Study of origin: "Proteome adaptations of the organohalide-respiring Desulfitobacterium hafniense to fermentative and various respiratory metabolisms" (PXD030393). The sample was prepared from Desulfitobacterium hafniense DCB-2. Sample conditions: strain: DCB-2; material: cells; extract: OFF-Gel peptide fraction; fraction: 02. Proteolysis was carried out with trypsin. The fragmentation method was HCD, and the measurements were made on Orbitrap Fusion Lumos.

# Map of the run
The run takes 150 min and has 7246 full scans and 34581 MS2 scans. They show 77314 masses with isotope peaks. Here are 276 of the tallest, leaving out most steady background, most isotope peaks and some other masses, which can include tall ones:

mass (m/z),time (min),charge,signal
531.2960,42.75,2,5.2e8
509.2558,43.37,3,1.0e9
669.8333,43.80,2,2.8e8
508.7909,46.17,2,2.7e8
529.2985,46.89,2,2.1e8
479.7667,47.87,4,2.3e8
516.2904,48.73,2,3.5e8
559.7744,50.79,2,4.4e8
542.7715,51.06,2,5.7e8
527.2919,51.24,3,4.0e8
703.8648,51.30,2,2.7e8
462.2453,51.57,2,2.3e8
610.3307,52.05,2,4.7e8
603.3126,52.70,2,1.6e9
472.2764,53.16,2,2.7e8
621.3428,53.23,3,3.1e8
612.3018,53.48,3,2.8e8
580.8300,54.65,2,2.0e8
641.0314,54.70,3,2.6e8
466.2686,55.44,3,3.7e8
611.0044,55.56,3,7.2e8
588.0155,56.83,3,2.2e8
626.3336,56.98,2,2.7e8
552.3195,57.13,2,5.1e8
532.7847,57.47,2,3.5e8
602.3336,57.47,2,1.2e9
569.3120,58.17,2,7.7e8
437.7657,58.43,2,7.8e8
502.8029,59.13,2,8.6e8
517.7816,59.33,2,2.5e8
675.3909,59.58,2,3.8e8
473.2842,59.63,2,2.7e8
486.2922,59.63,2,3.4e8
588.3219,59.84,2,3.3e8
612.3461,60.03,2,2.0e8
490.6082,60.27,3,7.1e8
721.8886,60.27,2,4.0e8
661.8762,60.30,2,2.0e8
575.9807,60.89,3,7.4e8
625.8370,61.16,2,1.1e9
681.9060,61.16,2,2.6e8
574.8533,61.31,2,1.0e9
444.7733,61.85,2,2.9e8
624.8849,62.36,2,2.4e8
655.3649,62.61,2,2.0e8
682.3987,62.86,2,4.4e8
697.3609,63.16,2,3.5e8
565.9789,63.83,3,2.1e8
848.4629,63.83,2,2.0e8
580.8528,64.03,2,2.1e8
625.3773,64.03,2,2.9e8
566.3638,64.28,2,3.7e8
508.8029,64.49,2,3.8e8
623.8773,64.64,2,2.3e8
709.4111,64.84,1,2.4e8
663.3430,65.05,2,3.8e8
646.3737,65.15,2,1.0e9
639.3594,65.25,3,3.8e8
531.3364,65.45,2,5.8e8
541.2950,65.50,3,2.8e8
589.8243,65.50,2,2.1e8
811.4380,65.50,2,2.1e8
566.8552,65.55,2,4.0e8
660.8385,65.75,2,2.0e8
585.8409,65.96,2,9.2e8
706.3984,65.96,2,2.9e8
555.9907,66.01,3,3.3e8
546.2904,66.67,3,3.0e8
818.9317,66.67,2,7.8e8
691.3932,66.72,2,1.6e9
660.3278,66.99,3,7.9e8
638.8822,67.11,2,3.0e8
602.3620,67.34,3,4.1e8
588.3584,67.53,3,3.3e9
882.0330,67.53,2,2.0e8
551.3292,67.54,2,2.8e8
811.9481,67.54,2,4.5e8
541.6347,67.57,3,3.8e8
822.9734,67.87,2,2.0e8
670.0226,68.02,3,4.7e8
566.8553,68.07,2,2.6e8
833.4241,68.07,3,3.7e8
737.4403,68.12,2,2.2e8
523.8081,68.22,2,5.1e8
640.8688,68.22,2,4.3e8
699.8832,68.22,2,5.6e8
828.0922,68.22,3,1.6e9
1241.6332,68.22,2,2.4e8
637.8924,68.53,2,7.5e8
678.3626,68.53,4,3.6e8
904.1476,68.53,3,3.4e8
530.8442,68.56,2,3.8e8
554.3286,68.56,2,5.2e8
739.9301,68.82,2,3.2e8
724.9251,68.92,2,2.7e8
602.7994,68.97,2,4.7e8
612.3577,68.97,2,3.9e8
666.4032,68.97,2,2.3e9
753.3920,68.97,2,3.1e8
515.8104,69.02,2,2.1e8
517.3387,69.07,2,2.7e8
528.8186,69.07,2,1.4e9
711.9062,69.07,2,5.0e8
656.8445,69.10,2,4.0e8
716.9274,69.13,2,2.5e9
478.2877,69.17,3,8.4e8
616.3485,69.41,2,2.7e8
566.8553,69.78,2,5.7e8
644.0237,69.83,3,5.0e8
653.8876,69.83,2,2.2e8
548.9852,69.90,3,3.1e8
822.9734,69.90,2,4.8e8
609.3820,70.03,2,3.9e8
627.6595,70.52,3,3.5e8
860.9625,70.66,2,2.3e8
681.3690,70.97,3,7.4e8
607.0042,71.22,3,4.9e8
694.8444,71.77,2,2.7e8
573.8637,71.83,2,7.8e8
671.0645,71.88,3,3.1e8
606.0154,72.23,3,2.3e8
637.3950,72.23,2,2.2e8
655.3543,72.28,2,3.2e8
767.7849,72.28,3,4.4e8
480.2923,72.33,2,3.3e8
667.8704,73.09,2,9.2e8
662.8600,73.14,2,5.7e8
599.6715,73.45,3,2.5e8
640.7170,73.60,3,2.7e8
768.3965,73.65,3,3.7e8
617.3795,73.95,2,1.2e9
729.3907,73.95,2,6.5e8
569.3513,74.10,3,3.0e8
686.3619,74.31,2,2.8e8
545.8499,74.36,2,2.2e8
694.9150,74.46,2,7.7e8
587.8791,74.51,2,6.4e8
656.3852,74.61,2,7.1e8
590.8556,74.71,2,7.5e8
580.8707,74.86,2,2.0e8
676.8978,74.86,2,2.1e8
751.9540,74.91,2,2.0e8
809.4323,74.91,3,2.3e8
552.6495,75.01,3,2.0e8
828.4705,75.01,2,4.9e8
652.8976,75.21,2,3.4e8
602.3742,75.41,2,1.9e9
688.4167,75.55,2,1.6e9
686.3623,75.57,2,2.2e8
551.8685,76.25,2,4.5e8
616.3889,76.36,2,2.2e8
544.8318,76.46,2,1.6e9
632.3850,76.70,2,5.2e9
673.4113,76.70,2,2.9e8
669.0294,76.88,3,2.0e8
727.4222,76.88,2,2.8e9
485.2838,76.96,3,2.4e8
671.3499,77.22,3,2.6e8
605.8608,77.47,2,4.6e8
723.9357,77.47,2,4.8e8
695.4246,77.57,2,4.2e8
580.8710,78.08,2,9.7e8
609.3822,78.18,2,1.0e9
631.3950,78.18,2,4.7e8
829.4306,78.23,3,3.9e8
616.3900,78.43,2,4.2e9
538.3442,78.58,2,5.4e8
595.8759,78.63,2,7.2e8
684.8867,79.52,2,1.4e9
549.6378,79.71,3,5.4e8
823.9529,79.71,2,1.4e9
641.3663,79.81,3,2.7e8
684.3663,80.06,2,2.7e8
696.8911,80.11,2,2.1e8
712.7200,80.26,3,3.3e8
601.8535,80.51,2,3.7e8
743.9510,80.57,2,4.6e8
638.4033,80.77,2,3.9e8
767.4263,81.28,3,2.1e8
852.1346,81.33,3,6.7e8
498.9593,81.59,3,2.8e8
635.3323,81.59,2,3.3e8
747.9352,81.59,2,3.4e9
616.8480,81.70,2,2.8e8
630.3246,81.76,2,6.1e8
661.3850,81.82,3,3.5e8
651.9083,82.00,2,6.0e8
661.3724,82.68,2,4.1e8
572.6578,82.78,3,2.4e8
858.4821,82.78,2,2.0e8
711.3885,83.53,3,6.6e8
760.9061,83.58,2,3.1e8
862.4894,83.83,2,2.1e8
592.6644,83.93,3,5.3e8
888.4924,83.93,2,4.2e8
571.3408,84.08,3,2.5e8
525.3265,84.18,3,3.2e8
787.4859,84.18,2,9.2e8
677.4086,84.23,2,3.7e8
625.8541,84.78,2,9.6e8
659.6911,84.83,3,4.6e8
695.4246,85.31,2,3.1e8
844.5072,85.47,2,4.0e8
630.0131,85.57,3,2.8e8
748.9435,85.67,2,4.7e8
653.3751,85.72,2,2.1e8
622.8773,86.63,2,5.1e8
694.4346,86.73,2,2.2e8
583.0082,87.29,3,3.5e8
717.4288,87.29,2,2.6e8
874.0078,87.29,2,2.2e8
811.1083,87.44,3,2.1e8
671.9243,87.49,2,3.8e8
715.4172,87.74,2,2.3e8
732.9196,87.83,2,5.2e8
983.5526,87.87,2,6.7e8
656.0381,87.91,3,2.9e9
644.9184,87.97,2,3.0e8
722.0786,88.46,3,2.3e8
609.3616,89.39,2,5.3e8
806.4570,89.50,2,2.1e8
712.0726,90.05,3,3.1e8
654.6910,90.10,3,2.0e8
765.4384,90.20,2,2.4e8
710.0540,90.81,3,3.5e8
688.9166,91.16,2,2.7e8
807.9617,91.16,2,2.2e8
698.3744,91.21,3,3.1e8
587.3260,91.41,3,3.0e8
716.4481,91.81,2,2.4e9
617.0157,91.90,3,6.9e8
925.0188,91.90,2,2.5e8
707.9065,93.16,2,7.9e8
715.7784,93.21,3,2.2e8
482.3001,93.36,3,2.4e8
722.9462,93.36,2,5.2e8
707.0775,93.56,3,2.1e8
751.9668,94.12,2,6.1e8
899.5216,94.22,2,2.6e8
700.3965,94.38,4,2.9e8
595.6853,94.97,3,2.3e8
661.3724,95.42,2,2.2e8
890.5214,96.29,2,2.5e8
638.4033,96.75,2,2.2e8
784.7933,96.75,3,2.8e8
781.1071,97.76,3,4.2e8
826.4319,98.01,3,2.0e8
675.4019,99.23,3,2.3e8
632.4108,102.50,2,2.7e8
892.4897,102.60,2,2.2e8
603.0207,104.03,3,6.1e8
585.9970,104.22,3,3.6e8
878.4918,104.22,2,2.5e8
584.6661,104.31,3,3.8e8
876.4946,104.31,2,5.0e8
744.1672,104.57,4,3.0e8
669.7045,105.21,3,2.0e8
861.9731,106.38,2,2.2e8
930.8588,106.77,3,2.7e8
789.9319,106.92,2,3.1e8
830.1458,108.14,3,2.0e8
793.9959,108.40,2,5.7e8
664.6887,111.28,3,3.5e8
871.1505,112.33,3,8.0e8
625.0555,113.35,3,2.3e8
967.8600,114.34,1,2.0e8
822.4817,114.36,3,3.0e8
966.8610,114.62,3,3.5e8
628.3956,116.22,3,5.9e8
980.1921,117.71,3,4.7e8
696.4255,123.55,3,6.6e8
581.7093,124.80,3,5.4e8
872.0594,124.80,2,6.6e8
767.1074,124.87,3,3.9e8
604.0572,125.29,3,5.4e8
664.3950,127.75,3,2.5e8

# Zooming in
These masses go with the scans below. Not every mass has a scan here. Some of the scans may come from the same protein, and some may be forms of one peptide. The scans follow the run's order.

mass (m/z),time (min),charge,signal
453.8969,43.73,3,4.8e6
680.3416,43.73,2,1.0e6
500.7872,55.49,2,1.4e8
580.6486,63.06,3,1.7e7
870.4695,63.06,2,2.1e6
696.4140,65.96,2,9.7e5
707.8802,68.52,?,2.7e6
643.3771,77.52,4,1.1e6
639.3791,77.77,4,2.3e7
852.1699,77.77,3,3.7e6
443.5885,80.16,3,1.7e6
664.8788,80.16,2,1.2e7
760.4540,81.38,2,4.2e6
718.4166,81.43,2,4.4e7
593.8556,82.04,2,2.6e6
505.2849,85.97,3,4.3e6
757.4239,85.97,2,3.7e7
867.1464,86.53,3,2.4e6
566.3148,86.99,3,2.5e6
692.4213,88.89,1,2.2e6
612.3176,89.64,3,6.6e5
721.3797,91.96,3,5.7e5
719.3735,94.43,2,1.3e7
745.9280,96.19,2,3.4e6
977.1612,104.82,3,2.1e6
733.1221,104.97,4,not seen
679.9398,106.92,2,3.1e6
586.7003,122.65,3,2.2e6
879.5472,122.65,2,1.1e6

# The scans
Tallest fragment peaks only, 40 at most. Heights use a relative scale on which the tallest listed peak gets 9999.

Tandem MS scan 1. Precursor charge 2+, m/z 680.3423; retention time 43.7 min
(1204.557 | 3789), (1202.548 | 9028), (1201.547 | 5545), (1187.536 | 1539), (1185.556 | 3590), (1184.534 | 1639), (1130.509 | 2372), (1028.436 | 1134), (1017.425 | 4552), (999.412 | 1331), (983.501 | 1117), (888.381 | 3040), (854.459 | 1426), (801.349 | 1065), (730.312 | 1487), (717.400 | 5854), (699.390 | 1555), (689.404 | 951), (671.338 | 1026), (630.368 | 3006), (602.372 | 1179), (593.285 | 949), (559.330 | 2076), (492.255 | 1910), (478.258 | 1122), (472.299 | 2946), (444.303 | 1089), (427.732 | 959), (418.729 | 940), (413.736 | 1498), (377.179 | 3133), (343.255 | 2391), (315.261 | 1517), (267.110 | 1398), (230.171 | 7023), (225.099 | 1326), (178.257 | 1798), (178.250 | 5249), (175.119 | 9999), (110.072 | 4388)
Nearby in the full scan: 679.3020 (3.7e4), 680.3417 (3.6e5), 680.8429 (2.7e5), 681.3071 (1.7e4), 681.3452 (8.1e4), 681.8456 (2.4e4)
Peak identities: 175.119 [y1 +R], 377.179 [y3 +SD], 730.312 [y6 +SHE], 801.349 [y7 +A], 888.381 [y8 +S], 1017.425 [y9 +E], 343.255 [b1 +[TMT6plex]-L], 472.299 [b2 +E], 559.330 [b3 +S], 630.368 [b4 +A], 717.400 [b5 +S], 854.459 [b6 +H], 427.732 [b6++], 983.501 [b7 +E], 492.255 [b7++], 1185.556 [b9 +SD], 593.285 [b9++], 999.412 [y9-H2O], 699.390 [b5-H2O], 418.729 [b6-H2O++], 315.261 [a1], 444.303 [a2], 602.372 [a4], 689.404 [a5], 671.338 [prec-H2O++], 225.099 [int SH], 267.110 [int HE], 110.072 [H immonium], 230.171 [cleaved tag]
Proposed sequence: [TMT6plex]-LESASHESDR [99%]

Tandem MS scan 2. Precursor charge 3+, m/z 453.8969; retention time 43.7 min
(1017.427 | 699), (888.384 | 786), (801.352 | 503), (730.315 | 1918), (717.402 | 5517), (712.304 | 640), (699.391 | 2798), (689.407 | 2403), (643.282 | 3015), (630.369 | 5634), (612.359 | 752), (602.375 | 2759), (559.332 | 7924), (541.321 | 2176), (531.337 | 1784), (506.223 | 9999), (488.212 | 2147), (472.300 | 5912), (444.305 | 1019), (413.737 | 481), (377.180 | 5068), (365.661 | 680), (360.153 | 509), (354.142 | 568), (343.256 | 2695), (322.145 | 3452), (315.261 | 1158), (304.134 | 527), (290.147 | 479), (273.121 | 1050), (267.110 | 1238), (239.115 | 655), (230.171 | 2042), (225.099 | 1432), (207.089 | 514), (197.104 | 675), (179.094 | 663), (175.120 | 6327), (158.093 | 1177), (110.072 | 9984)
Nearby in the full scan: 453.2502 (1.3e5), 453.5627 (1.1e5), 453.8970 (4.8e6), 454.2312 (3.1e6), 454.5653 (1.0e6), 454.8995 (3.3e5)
Same neutral mass as scan 1, in a different charge state and at about the same time. Recurring here: scan 1's b4, b5, y1, y3, y6, y7, y8 and y9.
Peak identities: 175.120 [y1 +R], 290.147 [y2 +D], 377.180 [y3 +S], 506.223 [y4 +E], 643.282 [y5 +H], 322.145 [y5++], 730.315 [y6 +S], 365.661 [y6++], 801.352 [y7 +A], 888.384 [y8 +S], 1017.427 [y9 +E], 343.256 [b1 +[TMT6plex]-L], 472.300 [b2 +E], 559.332 [b3 +S], 630.369 [b4 +A], 717.402 [b5 +S], 158.093 [y1-NH3], 273.121 [y2-NH3], 360.153 [y3-NH3], 488.212 [y4-H2O], 712.304 [y6-H2O], 541.321 [b3-H2O], 612.359 [b4-H2O], 699.391 [b5-H2O], 315.261 [a1], 444.305 [a2], 531.337 [a3], 602.375 [a4], 689.407 [a5], 197.104 [int SH-CO], 207.089 [int SH-H2O], 225.099 [int SH], 239.115 [int HE-CO], 267.110 [int HE], 354.142 [int SHE], 110.072 [H immonium], 230.171 [cleaved tag]
Proposed sequence: [TMT6plex]-LESASHESDR [99%]

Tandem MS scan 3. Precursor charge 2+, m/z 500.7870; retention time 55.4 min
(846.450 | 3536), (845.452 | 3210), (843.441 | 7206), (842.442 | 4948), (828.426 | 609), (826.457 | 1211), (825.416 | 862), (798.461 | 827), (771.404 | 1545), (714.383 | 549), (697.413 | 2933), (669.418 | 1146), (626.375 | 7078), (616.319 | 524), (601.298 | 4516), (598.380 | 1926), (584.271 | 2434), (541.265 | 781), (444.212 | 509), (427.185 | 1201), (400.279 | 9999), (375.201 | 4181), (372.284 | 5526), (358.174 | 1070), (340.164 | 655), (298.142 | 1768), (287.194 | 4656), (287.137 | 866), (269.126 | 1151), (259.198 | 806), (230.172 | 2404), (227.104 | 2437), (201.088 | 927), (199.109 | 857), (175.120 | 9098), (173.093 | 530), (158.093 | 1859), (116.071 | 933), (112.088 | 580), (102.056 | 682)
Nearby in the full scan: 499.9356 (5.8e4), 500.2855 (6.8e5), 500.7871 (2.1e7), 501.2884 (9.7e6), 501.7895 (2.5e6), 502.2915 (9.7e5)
Peak identities: 175.120 [y1 +R], 375.201 [y3 +AE], 601.298 [y5 +PE], 714.383 [y6 +I], 287.194 [b1 +[TMT6plex]-G], 400.279 [b2 +I], 626.375 [b4 +PE], 697.413 [b5 +A], 826.457 [b6 +E], 158.093 [y1-NH3], 287.137 [y2-NH3], 358.174 [y3-NH3], 584.271 [y5-NH3], 259.198 [a1], 372.284 [a2], 598.380 [a4], 669.418 [a5], 798.461 [a6], 173.093 [int EA-CO], 199.109 [int PE-CO], 201.088 [int EA], 227.104 [int PE], 298.142 [int PEA], 427.185 [int PEAE], 102.056 [E immonium], 112.088 [R-NH3 immonium], 230.172 [cleaved tag]
Proposed sequence: [TMT6plex]-GIPEAER [98%]

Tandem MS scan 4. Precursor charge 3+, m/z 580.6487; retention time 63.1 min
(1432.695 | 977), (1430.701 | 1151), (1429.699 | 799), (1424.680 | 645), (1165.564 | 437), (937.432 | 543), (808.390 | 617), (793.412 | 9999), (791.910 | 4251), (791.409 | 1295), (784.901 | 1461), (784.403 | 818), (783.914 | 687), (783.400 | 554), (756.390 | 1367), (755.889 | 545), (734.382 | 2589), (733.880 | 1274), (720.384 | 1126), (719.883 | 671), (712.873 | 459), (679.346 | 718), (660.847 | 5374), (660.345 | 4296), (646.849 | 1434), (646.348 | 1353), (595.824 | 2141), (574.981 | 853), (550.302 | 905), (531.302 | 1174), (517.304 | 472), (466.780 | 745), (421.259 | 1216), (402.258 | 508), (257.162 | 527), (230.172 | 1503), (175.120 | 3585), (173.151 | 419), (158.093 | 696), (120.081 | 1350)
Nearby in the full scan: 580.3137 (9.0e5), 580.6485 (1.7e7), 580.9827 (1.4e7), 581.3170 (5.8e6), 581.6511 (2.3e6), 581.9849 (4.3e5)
Peak identities: 175.120 [y1 +R], 421.259 [y3 +FV], 550.302 [y4 +E], 679.346 [y5 +E], 808.390 [y6 +E], 937.432 [y7 +E], 402.258 [b3++ +[TMT6plex]-SK[TMT6plex]E], 466.780 [b4++ +E], 531.302 [b5++ +E], 595.824 [b6++ +E], 660.345 [b7++ +E], 733.880 [b8++ +F], 158.093 [y1-NH3], 257.162 [y2-NH3], 120.081 [F immonium], 230.172 [cleaved tag], 660.847 [b7++ M+1]
Proposed sequence: [TMT6plex]-SK[TMT6plex]EEEEEFVR [99%]

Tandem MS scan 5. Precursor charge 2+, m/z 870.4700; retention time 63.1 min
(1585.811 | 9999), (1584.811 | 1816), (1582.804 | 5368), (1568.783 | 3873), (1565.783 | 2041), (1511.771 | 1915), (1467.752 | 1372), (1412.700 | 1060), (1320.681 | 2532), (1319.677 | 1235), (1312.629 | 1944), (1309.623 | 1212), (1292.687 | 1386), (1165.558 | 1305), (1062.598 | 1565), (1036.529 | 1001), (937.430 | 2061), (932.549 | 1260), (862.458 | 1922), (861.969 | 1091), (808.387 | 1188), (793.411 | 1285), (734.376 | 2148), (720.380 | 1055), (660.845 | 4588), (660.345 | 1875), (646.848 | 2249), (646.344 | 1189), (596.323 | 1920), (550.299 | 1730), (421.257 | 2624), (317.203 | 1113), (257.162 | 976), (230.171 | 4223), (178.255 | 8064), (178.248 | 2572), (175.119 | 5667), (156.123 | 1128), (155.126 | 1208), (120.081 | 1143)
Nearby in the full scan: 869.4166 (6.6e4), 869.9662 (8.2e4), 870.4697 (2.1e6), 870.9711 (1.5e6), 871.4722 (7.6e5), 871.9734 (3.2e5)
The same neutral mass as scan 4, at another charge and at about the same time. Recurring here: that scan's b7++, y1, y3, y4, y6 and y7.
Peak identities: 175.119 [y1 +R], 421.257 [y3 +FV], 550.299 [y4 +E], 808.387 [y6 +EE], 937.430 [y7 +E], 317.203 [b1 +[TMT6plex]-S], 932.549 [b4 +K[TMT6plex]EE], 1319.677 [b7 +EEE], 660.345 [b7++], 257.162 [y2-NH3], 120.081 [F immonium], 230.171 [cleaved tag]
Proposed sequence: [TMT6plex]-SK[TMT6plex]EEEEEFVR [99%]

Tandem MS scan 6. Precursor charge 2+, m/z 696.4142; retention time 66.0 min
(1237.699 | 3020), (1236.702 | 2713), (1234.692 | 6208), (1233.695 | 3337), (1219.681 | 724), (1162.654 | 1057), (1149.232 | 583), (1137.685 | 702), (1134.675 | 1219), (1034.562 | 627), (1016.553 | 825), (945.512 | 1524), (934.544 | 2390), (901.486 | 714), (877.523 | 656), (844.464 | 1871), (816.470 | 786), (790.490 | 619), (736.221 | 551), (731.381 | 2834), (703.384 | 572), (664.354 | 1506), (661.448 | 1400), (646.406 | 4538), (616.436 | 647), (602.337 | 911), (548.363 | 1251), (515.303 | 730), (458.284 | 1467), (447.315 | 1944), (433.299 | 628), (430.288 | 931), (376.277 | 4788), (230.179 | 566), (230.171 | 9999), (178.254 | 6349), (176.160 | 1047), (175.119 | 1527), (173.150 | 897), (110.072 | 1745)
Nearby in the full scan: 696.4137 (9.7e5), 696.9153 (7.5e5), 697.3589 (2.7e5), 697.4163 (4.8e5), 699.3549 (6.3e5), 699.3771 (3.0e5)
Peak identities: 376.277 [y1 +K[TMT6plex]], 447.315 [y2 +A], 548.363 [y3 +T], 661.448 [y4 +L], 790.490 [y5 +E], 877.523 [y6 +S], 934.544 [y7 +G], 458.284 [b1 +[TMT6plex]-K[Succinyl]], 515.303 [b2 +G], 602.337 [b3 +S], 731.381 [b4 +E], 844.464 [b5 +L], 945.512 [b6 +T], 1016.553 [b7 +A], 430.288 [a1], 703.384 [a4], 816.470 [a5], 230.171 [cleaved tag]
Proposed sequence: [TMT6plex]-K[Succinyl]GSELTAK[TMT6plex] [90%]

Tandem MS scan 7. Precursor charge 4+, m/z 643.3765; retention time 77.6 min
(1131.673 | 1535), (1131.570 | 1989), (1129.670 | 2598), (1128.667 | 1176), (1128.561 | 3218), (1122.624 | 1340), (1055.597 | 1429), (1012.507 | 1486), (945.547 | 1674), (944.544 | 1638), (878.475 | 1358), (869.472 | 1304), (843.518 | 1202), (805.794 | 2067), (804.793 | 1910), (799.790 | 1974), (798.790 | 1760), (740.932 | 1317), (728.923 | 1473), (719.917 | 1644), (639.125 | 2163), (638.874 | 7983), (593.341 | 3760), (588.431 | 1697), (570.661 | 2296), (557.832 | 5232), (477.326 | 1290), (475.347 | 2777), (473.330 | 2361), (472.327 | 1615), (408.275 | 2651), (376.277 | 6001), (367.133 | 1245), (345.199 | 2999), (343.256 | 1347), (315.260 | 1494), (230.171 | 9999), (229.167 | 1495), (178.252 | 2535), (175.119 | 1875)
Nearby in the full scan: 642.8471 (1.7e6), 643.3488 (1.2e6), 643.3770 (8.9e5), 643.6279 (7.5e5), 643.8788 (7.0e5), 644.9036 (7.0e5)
Peak identities: 376.277 [y1 +K[TMT6plex]], 475.347 [y2 +V], 588.431 [y3 +L], 728.923 [y10++], 878.475 [y13++ +PSD], 345.199 [b1 +[TMT6plex]-D], 408.275 [b3++ +LK[TMT6plex]], 557.832 [b6++ +PSD], 1055.597 [y7-H2O], 719.917 [y10-H2O++], 869.472 [y13-H2O++], 740.932 [b9-NH3++], 638.874 [prec-H2O++++], 639.125 [prec-NH3++++], 230.171 [cleaved tag]
Proposed sequence: [TMT6plex]-DLK[TMT6plex]PSDLNRP[Oxidation]DEQLVK[TMT6plex] [35%]

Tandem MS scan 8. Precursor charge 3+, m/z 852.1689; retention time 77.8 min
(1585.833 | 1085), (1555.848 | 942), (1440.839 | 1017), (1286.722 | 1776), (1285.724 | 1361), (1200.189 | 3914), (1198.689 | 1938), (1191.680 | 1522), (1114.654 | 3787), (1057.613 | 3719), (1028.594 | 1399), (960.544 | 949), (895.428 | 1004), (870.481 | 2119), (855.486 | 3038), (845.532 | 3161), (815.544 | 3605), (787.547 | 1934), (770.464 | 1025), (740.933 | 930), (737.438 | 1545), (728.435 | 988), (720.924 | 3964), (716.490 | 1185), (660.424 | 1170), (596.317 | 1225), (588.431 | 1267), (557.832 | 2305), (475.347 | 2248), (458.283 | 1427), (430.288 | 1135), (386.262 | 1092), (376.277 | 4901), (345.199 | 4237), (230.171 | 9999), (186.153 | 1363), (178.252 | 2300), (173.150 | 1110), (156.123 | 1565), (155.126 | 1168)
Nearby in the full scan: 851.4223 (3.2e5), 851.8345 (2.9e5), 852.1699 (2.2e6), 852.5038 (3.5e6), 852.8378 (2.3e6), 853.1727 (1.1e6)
Peak identities: 376.277 [y1 +K[TMT6plex]], 475.347 [y2 +V], 588.431 [y3 +L], 716.490 [y4 +Q], 845.532 [y5 +E], 1057.613 [y7 +PD], 1440.839 [y10 +LNR], 720.924 [y10++], 870.481 [y13++ +PSD], 737.438 [y15+++ +LK[TMT6plex]], 345.199 [b1 +[TMT6plex]-D], 458.283 [b2 +L], 815.544 [b3 +K[TMT6plex]], 1114.654 [b6 +PSD], 557.832 [b6++], 855.486 [b11++], 740.933 [b9-NH3++], 430.288 [a2], 787.547 [a3], 230.171 [cleaved tag]
Proposed sequence: [TMT6plex]-DLK[TMT6plex]PSDLNRPDEQLVK[TMT6plex] [99%]

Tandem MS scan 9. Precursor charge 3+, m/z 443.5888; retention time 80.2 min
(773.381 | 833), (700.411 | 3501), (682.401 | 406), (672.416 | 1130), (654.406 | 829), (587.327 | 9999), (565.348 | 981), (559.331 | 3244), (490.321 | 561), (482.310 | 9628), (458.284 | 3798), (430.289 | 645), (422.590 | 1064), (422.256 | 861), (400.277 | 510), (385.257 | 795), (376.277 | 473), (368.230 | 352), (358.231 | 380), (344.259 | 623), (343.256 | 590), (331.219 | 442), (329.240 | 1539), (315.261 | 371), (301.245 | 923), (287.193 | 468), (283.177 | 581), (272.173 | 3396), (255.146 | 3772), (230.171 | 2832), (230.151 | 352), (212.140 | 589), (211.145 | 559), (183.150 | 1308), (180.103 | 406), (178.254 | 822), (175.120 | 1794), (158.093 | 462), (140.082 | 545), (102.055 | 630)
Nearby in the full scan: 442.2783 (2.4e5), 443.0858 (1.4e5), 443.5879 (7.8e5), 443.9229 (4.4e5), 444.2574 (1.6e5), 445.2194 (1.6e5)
Peak identities: 175.120 [y1 +R], 272.173 [y2 +P], 385.257 [y3 +L], 482.310 [y4 +P], 329.240 [b1 +[TMT6plex]-V], 458.284 [b2 +E], 587.327 [b3 +E], 700.411 [b4 +L], 158.093 [y1-NH3], 255.146 [y2-NH3], 368.230 [y3-NH3], 565.348 [y5-CH4SO], 682.401 [b4-H2O], 301.245 [a1], 430.289 [a2], 559.331 [a3], 672.416 [a4], 422.256 [prec-CH4SO+++], 183.150 [int PL-CO], 211.145 [int PL], 102.055 [E immonium], 230.171 [cleaved tag], 422.590 [prec-CH4SO+++ M+1]
Proposed sequence: [TMT6plex]-VEELM[Oxidation]PLPR [99%]

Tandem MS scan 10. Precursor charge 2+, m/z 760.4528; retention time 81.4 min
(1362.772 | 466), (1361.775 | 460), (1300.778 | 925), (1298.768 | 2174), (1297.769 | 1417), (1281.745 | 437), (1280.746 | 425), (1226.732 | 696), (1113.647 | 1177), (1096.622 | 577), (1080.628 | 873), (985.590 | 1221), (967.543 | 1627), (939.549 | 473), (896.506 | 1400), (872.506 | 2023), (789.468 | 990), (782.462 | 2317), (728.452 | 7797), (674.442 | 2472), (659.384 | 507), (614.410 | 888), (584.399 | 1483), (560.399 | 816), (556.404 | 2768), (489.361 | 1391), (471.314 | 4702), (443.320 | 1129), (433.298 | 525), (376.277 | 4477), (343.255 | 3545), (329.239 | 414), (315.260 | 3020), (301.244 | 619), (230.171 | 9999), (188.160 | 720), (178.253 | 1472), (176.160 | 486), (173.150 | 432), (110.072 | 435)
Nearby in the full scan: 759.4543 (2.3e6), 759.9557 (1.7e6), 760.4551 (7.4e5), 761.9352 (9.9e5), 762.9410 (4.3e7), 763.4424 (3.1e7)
Peak identities: 376.277 [y1 +K[TMT6plex]], 489.361 [y2 +I], 560.399 [y3 +A], 674.442 [y4 +N], 789.468 [y5 +D], 343.255 [b1 +[TMT6plex]-I], 471.314 [b2 +Q], 584.399 [b3 +I], 872.506 [y6-CH4SO], 985.590 [y7-CH4SO], 1113.647 [y8-CH4SO], 782.462 [b5-CH4SO], 896.506 [b6-CH4SO], 967.543 [b7-CH4SO], 1080.628 [b8-CH4SO], 315.260 [a1], 443.320 [a2], 556.404 [a3], 728.452 [prec-CH4SO++], 230.171 [cleaved tag]
Proposed sequence: [TMT6plex]-IQIM[Oxidation]DNAIK[TMT6plex] [99%]

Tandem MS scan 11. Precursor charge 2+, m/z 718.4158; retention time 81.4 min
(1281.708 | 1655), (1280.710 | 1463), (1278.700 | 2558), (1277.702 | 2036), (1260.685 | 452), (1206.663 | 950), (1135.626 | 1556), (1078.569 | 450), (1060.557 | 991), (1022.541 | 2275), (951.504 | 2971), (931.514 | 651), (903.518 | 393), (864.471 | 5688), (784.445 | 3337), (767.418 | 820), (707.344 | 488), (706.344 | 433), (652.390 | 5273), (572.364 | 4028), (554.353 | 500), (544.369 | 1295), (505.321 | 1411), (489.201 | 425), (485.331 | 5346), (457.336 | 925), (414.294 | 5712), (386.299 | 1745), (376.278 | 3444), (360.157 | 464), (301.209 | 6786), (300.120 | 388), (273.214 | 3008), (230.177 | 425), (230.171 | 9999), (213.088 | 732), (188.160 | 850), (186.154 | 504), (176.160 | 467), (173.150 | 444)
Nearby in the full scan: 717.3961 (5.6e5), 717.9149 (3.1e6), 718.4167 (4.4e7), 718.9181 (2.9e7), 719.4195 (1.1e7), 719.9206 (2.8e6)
Peak identities: none
Proposed sequence: unassigned

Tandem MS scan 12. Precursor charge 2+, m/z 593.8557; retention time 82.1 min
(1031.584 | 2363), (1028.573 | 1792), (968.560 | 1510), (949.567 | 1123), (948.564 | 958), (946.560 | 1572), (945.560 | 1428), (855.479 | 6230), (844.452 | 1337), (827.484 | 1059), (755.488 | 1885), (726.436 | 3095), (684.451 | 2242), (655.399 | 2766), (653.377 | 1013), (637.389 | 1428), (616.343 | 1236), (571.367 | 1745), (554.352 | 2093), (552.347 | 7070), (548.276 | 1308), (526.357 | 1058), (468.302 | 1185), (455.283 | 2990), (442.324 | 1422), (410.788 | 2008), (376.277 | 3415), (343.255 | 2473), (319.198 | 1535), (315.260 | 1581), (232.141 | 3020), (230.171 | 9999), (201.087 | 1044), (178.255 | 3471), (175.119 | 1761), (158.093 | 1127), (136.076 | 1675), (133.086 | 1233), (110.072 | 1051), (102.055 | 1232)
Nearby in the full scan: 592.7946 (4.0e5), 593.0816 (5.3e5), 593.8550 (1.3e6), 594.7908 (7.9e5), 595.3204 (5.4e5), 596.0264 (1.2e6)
Peak identities: 175.119 [y1 +R], 232.141 [y2 +G], 616.343 [y6], 844.452 [y8 +VE], 343.255 [b1 +[TMT6plex]-L], 442.324 [b2 +V], 571.367 [b3 +E], 684.451 [b4 +L], 755.488 [b5 +A], 158.093 [y1-NH3], 315.260 [a1], 102.055 [E immonium], 230.171 [cleaved tag]
Proposed sequence: [TMT6plex]-LVELAAEGR [99%]

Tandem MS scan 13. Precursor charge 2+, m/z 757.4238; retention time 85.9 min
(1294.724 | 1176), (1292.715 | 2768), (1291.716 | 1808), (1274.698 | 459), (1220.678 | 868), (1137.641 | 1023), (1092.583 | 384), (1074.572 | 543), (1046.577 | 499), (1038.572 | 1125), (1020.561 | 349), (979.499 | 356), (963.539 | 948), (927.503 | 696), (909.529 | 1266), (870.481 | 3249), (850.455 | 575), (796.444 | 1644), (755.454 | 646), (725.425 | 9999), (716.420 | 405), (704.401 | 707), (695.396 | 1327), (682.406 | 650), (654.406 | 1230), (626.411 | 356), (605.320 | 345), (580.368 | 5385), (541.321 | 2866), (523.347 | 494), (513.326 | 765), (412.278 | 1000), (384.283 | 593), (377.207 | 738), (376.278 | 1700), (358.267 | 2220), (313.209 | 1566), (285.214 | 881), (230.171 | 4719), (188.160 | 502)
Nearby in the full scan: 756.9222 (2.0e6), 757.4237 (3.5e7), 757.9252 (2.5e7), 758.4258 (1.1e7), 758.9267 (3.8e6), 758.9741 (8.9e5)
Peak identities: 376.278 [y1 +K[TMT6plex]], 523.347 [y2 +F], 580.368 [y3 +G], 695.396 [y4 +D], 796.444 [y5 +T], 909.529 [y6 +L], 1038.572 [y7 +E], 1137.641 [y8 +V], 377.207 [b1 +[TMT6plex]-M[Oxidation]], 605.320 [b3 +VE], 358.267 [y1-H2O], 1020.561 [y7-H2O], 412.278 [b2-CH4SO], 541.321 [b3-CH4SO], 654.406 [b4-CH4SO], 755.454 [b5-CH4SO], 870.481 [b6-CH4SO], 927.503 [b7-CH4SO], 1074.572 [b8-CH4SO], 725.425 [prec-CH4SO++], 230.171 [cleaved tag]
Proposed sequence: [TMT6plex]-M[Oxidation]VELTDGFK[TMT6plex] [99%]

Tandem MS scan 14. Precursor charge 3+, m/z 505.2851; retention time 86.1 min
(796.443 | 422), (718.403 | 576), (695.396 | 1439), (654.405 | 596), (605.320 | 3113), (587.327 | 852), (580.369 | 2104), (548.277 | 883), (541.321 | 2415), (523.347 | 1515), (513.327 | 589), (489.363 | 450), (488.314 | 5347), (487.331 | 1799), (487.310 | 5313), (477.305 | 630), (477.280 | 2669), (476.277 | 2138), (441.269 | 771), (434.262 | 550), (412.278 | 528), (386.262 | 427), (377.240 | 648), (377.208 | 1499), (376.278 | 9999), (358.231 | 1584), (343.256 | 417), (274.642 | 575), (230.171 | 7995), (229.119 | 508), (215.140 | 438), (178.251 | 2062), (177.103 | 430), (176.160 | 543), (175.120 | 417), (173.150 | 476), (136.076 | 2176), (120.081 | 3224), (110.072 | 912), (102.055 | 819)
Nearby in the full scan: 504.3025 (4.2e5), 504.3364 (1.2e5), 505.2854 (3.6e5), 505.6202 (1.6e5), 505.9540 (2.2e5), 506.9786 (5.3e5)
The same neutral mass as scan 13, at another charge and at about the same time. Recurring here: scan 13's b1, b3, y1, y2, y3, y4 and y5.
Peak identities: 376.278 [y1 +K[TMT6plex]], 523.347 [y2 +F], 580.369 [y3 +G], 695.396 [y4 +D], 796.443 [y5 +T], 377.208 [b1 +[TMT6plex]-M[Oxidation]], 476.277 [b2 +V], 605.320 [b3 +E], 718.403 [b4 +L], 412.278 [b2-CH4SO], 541.321 [b3-CH4SO], 654.405 [b4-CH4SO], 102.055 [E immonium], 120.081 [F immonium], 230.171 [cleaved tag]
Proposed sequence: [TMT6plex]-M[Oxidation]VELTDGFK[TMT6plex] [99%]

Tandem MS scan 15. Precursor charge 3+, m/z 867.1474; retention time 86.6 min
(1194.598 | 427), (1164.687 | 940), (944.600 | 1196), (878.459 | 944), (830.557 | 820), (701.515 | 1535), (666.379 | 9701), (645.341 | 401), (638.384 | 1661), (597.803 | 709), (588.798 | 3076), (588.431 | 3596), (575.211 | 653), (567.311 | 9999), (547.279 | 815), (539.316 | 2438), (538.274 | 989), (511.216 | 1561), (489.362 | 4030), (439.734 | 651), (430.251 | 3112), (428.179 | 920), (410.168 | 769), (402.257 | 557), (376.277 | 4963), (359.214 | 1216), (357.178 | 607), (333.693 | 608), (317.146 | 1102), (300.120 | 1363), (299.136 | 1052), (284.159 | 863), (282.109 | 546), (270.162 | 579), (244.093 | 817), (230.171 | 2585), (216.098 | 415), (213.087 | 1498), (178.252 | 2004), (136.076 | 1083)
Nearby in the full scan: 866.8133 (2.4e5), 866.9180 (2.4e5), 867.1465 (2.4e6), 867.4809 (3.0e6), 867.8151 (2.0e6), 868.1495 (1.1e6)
Peak identities: 376.277 [y1 +K[TMT6plex]], 489.362 [y2 +I], 588.431 [y3 +V], 701.515 [y4 +I], 830.557 [y5 +E], 944.600 [y6 +N], 1164.687 [y8 +GY], 359.214 [b1 +[TMT6plex]-E], 430.251 [b2 +A], 567.311 [b3 +H], 284.159 [b3++], 666.379 [b4 +V], 333.693 [b4++], 878.459 [b6 +PD], 439.734 [b6++], 547.279 [b8++ +SQ], 1194.598 [b9 +T], 597.803 [b9++], 538.274 [b8-H2O++], 588.798 [b9-H2O++], 645.341 [b10-H2O++], 402.257 [a2], 539.316 [a3], 638.384 [a4], 213.087 [int PD], 216.098 [int SQ], 244.093 [int NE], 282.109 [int PDS-H2O], 299.136 [int SQT-H2O], 300.120 [int PDS], 317.146 [int SQT], 357.178 [int NEI], 428.179 [int PDSQ], 136.076 [Y immonium], 230.171 [cleaved tag]
Proposed sequence: [TMT6plex]-EAHVPDSQTIQGYNEIVIK[TMT6plex] [99%]

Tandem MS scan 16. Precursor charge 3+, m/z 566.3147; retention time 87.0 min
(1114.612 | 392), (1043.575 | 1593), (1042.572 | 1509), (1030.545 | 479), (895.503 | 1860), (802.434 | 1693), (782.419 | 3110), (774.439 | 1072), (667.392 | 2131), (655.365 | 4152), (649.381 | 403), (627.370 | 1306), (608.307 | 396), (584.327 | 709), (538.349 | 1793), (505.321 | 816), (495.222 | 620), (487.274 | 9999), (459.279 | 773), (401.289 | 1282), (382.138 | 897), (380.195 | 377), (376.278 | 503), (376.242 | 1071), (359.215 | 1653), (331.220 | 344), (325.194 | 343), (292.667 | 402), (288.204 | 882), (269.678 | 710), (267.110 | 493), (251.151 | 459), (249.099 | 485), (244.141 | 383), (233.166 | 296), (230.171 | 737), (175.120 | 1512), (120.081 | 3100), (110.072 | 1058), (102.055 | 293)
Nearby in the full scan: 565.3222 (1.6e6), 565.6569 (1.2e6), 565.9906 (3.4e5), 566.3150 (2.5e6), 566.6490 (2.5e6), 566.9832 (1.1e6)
Peak identities: 175.120 [y1 +R], 288.204 [y2 +L], 401.289 [y3 +L], 538.349 [y4 +H], 269.678 [y4++], 667.392 [y5 +E], 782.419 [y6 +D], 895.503 [y7 +L], 1042.572 [y8 +F], 359.215 [b1 +[TMT6plex]-E], 487.274 [b2 +Q], 584.327 [b3 +P], 655.365 [b4 +A], 802.434 [b5 +F], 1030.545 [b7 +LD], 649.381 [y5-H2O], 325.194 [y5-H2O++], 331.220 [a1], 459.279 [a2], 627.370 [a4], 774.439 [a5], 249.099 [int EH-H2O], 251.151 [int HL], 267.110 [int EH], 380.195 [int EHL], 382.138 [int DEH], 495.222 [int LDEH], 102.055 [E immonium], 110.072 [H immonium], 120.081 [F immonium], 230.171 [cleaved tag], 1043.575 [y8 M+1]
Proposed sequence: [TMT6plex]-EQPAFLDEHLLR [99%]

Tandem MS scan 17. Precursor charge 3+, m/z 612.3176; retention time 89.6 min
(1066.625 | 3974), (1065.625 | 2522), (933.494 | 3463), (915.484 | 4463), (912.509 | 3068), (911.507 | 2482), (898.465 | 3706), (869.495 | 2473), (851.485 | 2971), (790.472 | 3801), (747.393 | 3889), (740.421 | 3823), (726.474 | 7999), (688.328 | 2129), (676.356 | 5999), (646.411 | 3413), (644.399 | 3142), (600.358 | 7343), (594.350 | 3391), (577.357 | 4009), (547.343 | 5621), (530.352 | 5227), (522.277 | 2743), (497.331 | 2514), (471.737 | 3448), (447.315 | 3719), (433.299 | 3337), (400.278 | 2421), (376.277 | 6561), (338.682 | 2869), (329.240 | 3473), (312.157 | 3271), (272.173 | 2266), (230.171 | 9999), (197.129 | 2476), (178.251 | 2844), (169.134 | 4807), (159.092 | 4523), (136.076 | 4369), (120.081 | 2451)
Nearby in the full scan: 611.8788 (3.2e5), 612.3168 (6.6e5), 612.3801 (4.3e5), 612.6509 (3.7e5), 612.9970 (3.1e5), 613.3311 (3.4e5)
Peak identities: 329.240 [b1 +[TMT6plex]-V], 497.331 [b3 +PA], 644.399 [b4 +F], 869.495 [b6-H2O], 120.081 [F immonium], 159.092 [W immonium], 230.171 [cleaved tag]
Proposed sequence: [TMT6plex]-VPAFWGSTQQEEAR [35%]

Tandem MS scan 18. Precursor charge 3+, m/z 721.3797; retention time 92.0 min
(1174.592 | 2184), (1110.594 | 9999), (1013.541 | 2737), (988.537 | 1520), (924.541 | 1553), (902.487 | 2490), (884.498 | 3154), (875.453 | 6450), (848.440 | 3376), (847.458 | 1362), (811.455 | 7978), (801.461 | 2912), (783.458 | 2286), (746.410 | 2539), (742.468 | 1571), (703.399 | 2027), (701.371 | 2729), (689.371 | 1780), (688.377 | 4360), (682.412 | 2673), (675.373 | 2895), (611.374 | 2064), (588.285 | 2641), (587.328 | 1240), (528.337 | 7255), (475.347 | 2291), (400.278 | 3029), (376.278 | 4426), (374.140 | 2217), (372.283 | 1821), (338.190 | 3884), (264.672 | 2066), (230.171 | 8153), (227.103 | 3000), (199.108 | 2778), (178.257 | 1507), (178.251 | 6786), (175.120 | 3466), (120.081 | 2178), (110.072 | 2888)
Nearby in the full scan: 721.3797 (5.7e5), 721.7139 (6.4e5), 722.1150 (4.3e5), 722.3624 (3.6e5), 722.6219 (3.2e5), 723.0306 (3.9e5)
Peak identities: 175.120 [y1 +R], 587.328 [y5], 688.377 [y6 +T], 801.461 [y7 +L], 1174.592 [y10 +PEM[Oxidation]], 588.285 [y15+++], 400.278 [b2 +[TMT6plex]-GI], 528.337 [b3 +Q], 675.373 [b4 +M[Oxidation]], 746.410 [b5 +A], 875.453 [b6 +E], 988.537 [b7 +L], 884.498 [y8-CH4SO], 1013.541 [y9-CH4SO], 1110.594 [y10-CH4SO], 611.374 [b4-CH4SO], 682.412 [b5-CH4SO], 811.455 [b6-CH4SO], 924.541 [b7-CH4SO], 372.283 [a2], 847.458 [a6], 374.140 [int PEM[Oxidation]], 230.171 [cleaved tag]
Proposed sequence: [TMT6plex]-GIQM[Oxidation]AELPEM[Oxidation]LTNLNAR [99%]

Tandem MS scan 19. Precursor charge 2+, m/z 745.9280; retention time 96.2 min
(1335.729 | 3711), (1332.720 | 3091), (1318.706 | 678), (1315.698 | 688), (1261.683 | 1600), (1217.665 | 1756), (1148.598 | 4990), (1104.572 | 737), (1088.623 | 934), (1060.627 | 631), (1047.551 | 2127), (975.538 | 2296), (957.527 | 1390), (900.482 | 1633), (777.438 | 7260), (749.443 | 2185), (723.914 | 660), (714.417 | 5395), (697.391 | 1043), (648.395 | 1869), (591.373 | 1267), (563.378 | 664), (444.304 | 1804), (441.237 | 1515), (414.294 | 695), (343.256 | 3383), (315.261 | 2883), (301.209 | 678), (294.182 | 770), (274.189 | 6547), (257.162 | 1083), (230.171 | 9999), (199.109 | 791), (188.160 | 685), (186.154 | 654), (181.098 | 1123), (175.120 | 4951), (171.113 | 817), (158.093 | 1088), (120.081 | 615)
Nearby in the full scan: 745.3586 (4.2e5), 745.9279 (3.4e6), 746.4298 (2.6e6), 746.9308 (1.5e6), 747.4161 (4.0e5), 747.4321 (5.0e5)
Peak identities: 175.120 [y1 +R], 274.189 [y2 +V], 714.417 [y6], 900.482 [y8 +GE], 1047.551 [y9 +F], 1148.598 [y10 +T], 343.256 [b1 +[TMT6plex]-L], 444.304 [b2 +T], 591.373 [b3 +F], 648.395 [b4 +G], 777.438 [b5 +E], 975.538 [b7 +PT], 1088.623 [b8 +L], 1217.665 [b9 +E], 158.093 [y1-NH3], 257.162 [y2-NH3], 697.391 [y6-NH3], 957.527 [b7-H2O], 315.261 [a1], 563.378 [a3], 749.443 [a5], 1060.627 [a8], 171.113 [int PT-CO], 181.098 [int PT-H2O], 199.109 [int PT], 441.237 [int EPTL], 120.081 [F immonium], 230.171 [cleaved tag]
Proposed sequence: [TMT6plex]-LTFGEPTLEVR [99%]

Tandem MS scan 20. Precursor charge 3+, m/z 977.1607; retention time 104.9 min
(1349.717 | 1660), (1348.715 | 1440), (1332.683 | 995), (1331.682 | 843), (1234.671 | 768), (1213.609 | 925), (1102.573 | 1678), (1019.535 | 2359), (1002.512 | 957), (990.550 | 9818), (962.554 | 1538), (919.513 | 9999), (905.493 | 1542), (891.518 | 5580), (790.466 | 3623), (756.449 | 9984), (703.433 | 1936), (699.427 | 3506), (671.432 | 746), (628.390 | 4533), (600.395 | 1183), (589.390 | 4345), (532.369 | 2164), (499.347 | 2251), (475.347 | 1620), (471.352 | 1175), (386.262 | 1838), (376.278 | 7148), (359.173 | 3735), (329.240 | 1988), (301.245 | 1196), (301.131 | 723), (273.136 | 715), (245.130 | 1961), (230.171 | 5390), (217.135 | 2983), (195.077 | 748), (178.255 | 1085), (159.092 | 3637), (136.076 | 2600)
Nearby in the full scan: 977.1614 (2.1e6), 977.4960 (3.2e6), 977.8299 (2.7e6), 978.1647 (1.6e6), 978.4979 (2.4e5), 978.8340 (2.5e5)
Peak identities: 376.278 [y1 +K[TMT6plex]], 475.347 [y2 +V], 532.369 [y3 +G], 589.390 [y4 +G], 703.433 [y5 +N], 790.466 [y6 +S], 905.493 [y7 +D], 1019.535 [y8 +N], 329.240 [b1 +[TMT6plex]-V], 386.262 [b2 +G], 499.347 [b3 +L], 628.390 [b4 +E], 699.427 [b5 +A], 756.449 [b6 +G], 919.513 [b7 +Y], 990.550 [b8 +A], 1234.671 [b10 +PF], 1348.715 [b11 +N], 1002.512 [y8-NH3], 1102.573 [y9-CH4SO], 1331.682 [b11-NH3], 301.245 [a1], 471.352 [a3], 600.395 [a4], 671.432 [a5], 891.518 [a7], 962.554 [a8], 217.135 [int PF-CO], 245.130 [int PF], 273.136 [int NW-CO], 301.131 [int NW], 359.173 [int PFN], 136.076 [Y immonium], 159.092 [W immonium], 230.171 [cleaved tag], 1332.683 [b11-NH3 M+1], 1349.717 [b11 M+1]
Proposed sequence: [TMT6plex]-VGLEAGYAPFNWTQM[Oxidation]NDSNGGVK[TMT6plex] [99%]

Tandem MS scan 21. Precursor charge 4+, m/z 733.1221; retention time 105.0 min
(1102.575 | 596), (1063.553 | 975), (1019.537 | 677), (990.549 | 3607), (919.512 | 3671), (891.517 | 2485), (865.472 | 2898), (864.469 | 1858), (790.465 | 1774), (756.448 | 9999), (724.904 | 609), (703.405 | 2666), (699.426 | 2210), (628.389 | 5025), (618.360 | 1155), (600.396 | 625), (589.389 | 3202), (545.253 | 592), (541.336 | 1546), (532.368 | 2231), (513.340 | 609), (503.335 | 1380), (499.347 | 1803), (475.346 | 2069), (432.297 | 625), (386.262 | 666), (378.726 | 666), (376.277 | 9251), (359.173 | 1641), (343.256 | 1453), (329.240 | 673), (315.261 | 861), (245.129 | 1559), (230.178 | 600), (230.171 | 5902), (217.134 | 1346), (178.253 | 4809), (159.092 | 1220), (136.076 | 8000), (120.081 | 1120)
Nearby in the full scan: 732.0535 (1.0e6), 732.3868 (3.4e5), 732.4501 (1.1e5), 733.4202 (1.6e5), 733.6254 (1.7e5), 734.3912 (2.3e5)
The same neutral mass as scan 20, at another charge and at about the same time. Recurring here: that scan's b7, b8, y1, y2, y3, y4, y6 and y8.
Peak identities: 376.277 [y1 +K[TMT6plex]], 475.346 [y2 +V], 532.368 [y3 +G], 589.389 [y4 +G], 790.465 [y6 +SN], 1019.537 [y8 +ND], 329.240 [b1 +[TMT6plex]-V], 386.262 [b2 +G], 499.347 [b3 +L], 628.389 [b4 +E], 699.426 [b5 +A], 756.448 [b6 +G], 919.512 [b7 +Y], 990.549 [b8 +A], 1102.575 [y9-CH4SO], 600.396 [a4], 891.517 [a7], 217.134 [int PF-CO], 245.129 [int PF], 359.173 [int PFN], 545.253 [int PFNW], 120.081 [F immonium], 136.076 [Y immonium], 159.092 [W immonium], 230.171 [cleaved tag]
Proposed sequence: [TMT6plex]-VGLEAGYAPFNWTQM[Oxidation]NDSNGGVK[TMT6plex] [99%]

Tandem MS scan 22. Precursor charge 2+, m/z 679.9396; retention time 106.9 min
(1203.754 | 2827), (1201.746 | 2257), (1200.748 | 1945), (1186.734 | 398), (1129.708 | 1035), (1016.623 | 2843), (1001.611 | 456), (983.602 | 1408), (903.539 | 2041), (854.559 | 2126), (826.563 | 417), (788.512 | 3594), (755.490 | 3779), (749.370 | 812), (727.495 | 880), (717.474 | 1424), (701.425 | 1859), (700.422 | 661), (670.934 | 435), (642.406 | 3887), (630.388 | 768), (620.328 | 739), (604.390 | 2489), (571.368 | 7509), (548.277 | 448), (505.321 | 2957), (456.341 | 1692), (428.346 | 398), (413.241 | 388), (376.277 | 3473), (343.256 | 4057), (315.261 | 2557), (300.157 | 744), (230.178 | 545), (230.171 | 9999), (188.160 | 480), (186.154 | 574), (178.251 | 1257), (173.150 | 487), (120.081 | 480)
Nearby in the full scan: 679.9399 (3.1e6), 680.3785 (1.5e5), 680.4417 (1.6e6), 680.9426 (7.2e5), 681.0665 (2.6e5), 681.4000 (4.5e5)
Peak identities: 376.277 [y1 +K[TMT6plex]], 505.321 [y2 +E], 604.390 [y3 +V], 717.474 [y4 +L], 788.512 [y5 +A], 903.539 [y6 +D], 1016.623 [y7 +L], 343.256 [b1 +[TMT6plex]-L], 456.341 [b2 +L], 571.368 [b3 +D], 642.406 [b4 +A], 755.490 [b5 +L], 854.559 [b6 +V], 983.602 [b7 +E], 315.261 [a1], 428.346 [a2], 727.495 [a5], 826.563 [a6], 670.934 [prec-H2O++], 300.157 [int LDA], 413.241 [int LDAL], 230.171 [cleaved tag]
Proposed sequence: [TMT6plex]-LLDALVEK[TMT6plex] [99%]

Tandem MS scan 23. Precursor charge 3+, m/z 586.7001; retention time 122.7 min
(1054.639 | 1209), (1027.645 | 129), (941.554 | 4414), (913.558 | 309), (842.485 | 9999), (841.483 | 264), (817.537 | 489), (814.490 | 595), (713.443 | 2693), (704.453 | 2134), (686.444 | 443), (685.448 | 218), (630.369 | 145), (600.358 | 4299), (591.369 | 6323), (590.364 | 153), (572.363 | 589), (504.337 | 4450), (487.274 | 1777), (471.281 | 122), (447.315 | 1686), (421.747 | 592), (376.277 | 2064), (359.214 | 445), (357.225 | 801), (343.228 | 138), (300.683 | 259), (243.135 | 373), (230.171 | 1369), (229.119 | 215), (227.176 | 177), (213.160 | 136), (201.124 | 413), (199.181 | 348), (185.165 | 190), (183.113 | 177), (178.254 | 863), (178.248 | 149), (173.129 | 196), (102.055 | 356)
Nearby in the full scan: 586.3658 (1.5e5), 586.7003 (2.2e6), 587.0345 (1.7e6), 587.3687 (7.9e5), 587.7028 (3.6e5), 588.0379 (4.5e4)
Peak identities: 376.277 [y1 +K[TMT6plex]], 447.315 [y2 +A], 504.337 [y3 +G], 591.369 [y4 +S], 704.453 [y5 +L], 817.537 [y6 +L], 359.214 [b1 +[TMT6plex]-E], 487.274 [b2 +Q], 600.358 [b3 +L], 713.443 [b4 +I], 842.485 [b5 +E], 941.554 [b6 +V], 1054.639 [b7 +L], 686.444 [y5-H2O], 1027.645 [y8-H2O], 572.363 [a3], 685.448 [a4], 814.490 [a5], 913.558 [a6], 173.129 [int LS-CO], 183.113 [int LS-H2O], 185.165 [int VL-CO], 199.181 [int LI-CO], 201.124 [int LS], 213.160 [int VL], 227.176 [int LI], 229.119 [int EV], 243.135 [int IE], 102.055 [E immonium], 230.171 [cleaved tag]
Proposed sequence: [TMT6plex]-EQLIEVLLSGAK[TMT6plex] [99%]

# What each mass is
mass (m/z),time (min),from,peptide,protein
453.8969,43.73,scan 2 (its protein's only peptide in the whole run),[TMT6plex]-LESASHESDR,histidine kinase (B8FSV5) (rests on one peptide)
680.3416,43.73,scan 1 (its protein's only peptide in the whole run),[TMT6plex]-LESASHESDR,histidine kinase (B8FSV5) (rests on one peptide)
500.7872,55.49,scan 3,[TMT6plex]-GIPEAER,Extracellular solute-binding protein family 3 (B8FT93)
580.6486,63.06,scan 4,[TMT6plex]-SK[TMT6plex]EEEEEFVR,4Fe-4S ferredoxin (B8G0P8)
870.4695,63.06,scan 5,[TMT6plex]-SK[TMT6plex]EEEEEFVR,4Fe-4S ferredoxin (B8G0P8)
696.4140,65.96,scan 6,[TMT6plex]-K[Succinyl]GSELTAK[TMT6plex],Extracellular solute-binding protein family 3 (B8FT93)
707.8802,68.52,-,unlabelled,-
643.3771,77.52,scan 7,[TMT6plex]-DLK[TMT6plex]PSDLNRP[Oxidation]DEQLVK[TMT6plex] (only a guess),"4Fe-4S ferredoxin (B8G0P8), if the peptide is right"
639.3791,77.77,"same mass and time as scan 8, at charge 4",[TMT6plex]-DLK[TMT6plex]PSDLNRPDEQLVK[TMT6plex],4Fe-4S ferredoxin (B8G0P8)
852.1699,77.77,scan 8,[TMT6plex]-DLK[TMT6plex]PSDLNRPDEQLVK[TMT6plex],4Fe-4S ferredoxin (B8G0P8)
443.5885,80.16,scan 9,[TMT6plex]-VEELM[Oxidation]PLPR,4Fe-4S ferredoxin (B8G0P8)
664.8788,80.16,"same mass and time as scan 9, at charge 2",[TMT6plex]-VEELM[Oxidation]PLPR,4Fe-4S ferredoxin (B8G0P8)
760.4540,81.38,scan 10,[TMT6plex]-IQIM[Oxidation]DNAIK[TMT6plex],Extracellular solute-binding protein family 3 (B8FT93)
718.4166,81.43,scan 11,unlabelled,-
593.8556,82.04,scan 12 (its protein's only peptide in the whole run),[TMT6plex]-LVELAAEGR,Type I phosphodiesterase/nucleotide pyrophosphatase (B8G0C6) (rests on one peptide)
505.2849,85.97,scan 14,[TMT6plex]-M[Oxidation]VELTDGFK[TMT6plex],Extracellular solute-binding protein family 3 (B8FT93)
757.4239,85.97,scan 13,[TMT6plex]-M[Oxidation]VELTDGFK[TMT6plex],Extracellular solute-binding protein family 3 (B8FT93)
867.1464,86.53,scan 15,[TMT6plex]-EAHVPDSQTIQGYNEIVIK[TMT6plex],DNA 3'-5' helicase (B8FV60)
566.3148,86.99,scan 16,[TMT6plex]-EQPAFLDEHLLR,Cytoplasmic chaperone TorD family protein (B8FZB2)
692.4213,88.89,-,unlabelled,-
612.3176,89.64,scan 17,[TMT6plex]-VPAFWGSTQQEEAR (only a guess),"DNA 3'-5' helicase (B8FV60), if the peptide is right"
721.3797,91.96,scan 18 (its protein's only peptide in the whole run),[TMT6plex]-GIQM[Oxidation]AELPEM[Oxidation]LTNLNAR,Cyclic nucleotide-binding protein (B8FVY0) (rests on one peptide)
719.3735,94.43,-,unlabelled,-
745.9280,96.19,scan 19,[TMT6plex]-LTFGEPTLEVR,Cytoplasmic chaperone TorD family protein (B8FZB2)
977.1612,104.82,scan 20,[TMT6plex]-VGLEAGYAPFNWTQM[Oxidation]NDSNGGVK[TMT6plex],Extracellular solute-binding protein family 3 (B8FT93)
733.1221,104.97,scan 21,[TMT6plex]-VGLEAGYAPFNWTQM[Oxidation]NDSNGGVK[TMT6plex],Extracellular solute-binding protein family 3 (B8FT93)
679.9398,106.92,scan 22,[TMT6plex]-LLDALVEK[TMT6plex],DNA 3'-5' helicase (B8FV60)
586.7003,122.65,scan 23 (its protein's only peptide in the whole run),[TMT6plex]-EQLIEVLLSGAK[TMT6plex],"Transcriptional regulator, TetR family (B8FZV4) (rests on one peptide)"
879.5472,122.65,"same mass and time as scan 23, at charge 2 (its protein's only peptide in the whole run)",[TMT6plex]-EQLIEVLLSGAK[TMT6plex],"Transcriptional regulator, TetR family (B8FZV4) (rests on one peptide)"

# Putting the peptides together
- Scans 3, 6, 10, 13, 14, 20 and 21: 5 peptides of Extracellular solute-binding protein family 3 (Dhaf_2296, B8FT93). These scans cover residues 44-66, 225-233, 247-254 and 261-276 of its 282 residues.
- Scans 4, 5, 8 and 9: 3 peptides of 4Fe-4S ferredoxin (Dhaf_0249, B8G0P8). These scans cover residues 6-30 and 70-79 of its 537 residues. Scan 7 may belong here too.
- Scans 15 and 22: 2 peptides of DNA 3'-5' helicase (Dhaf_0641, B8FV60). These scans cover residues 171-189 and 445-452 of its 602 residues. Scan 17 may belong here too.
- Scans 16 and 19: 2 peptides of Cytoplasmic chaperone TorD family protein (Dhaf_0126, B8FZB2). These scans cover residues 109-119 and 172-183 of its 225 residues.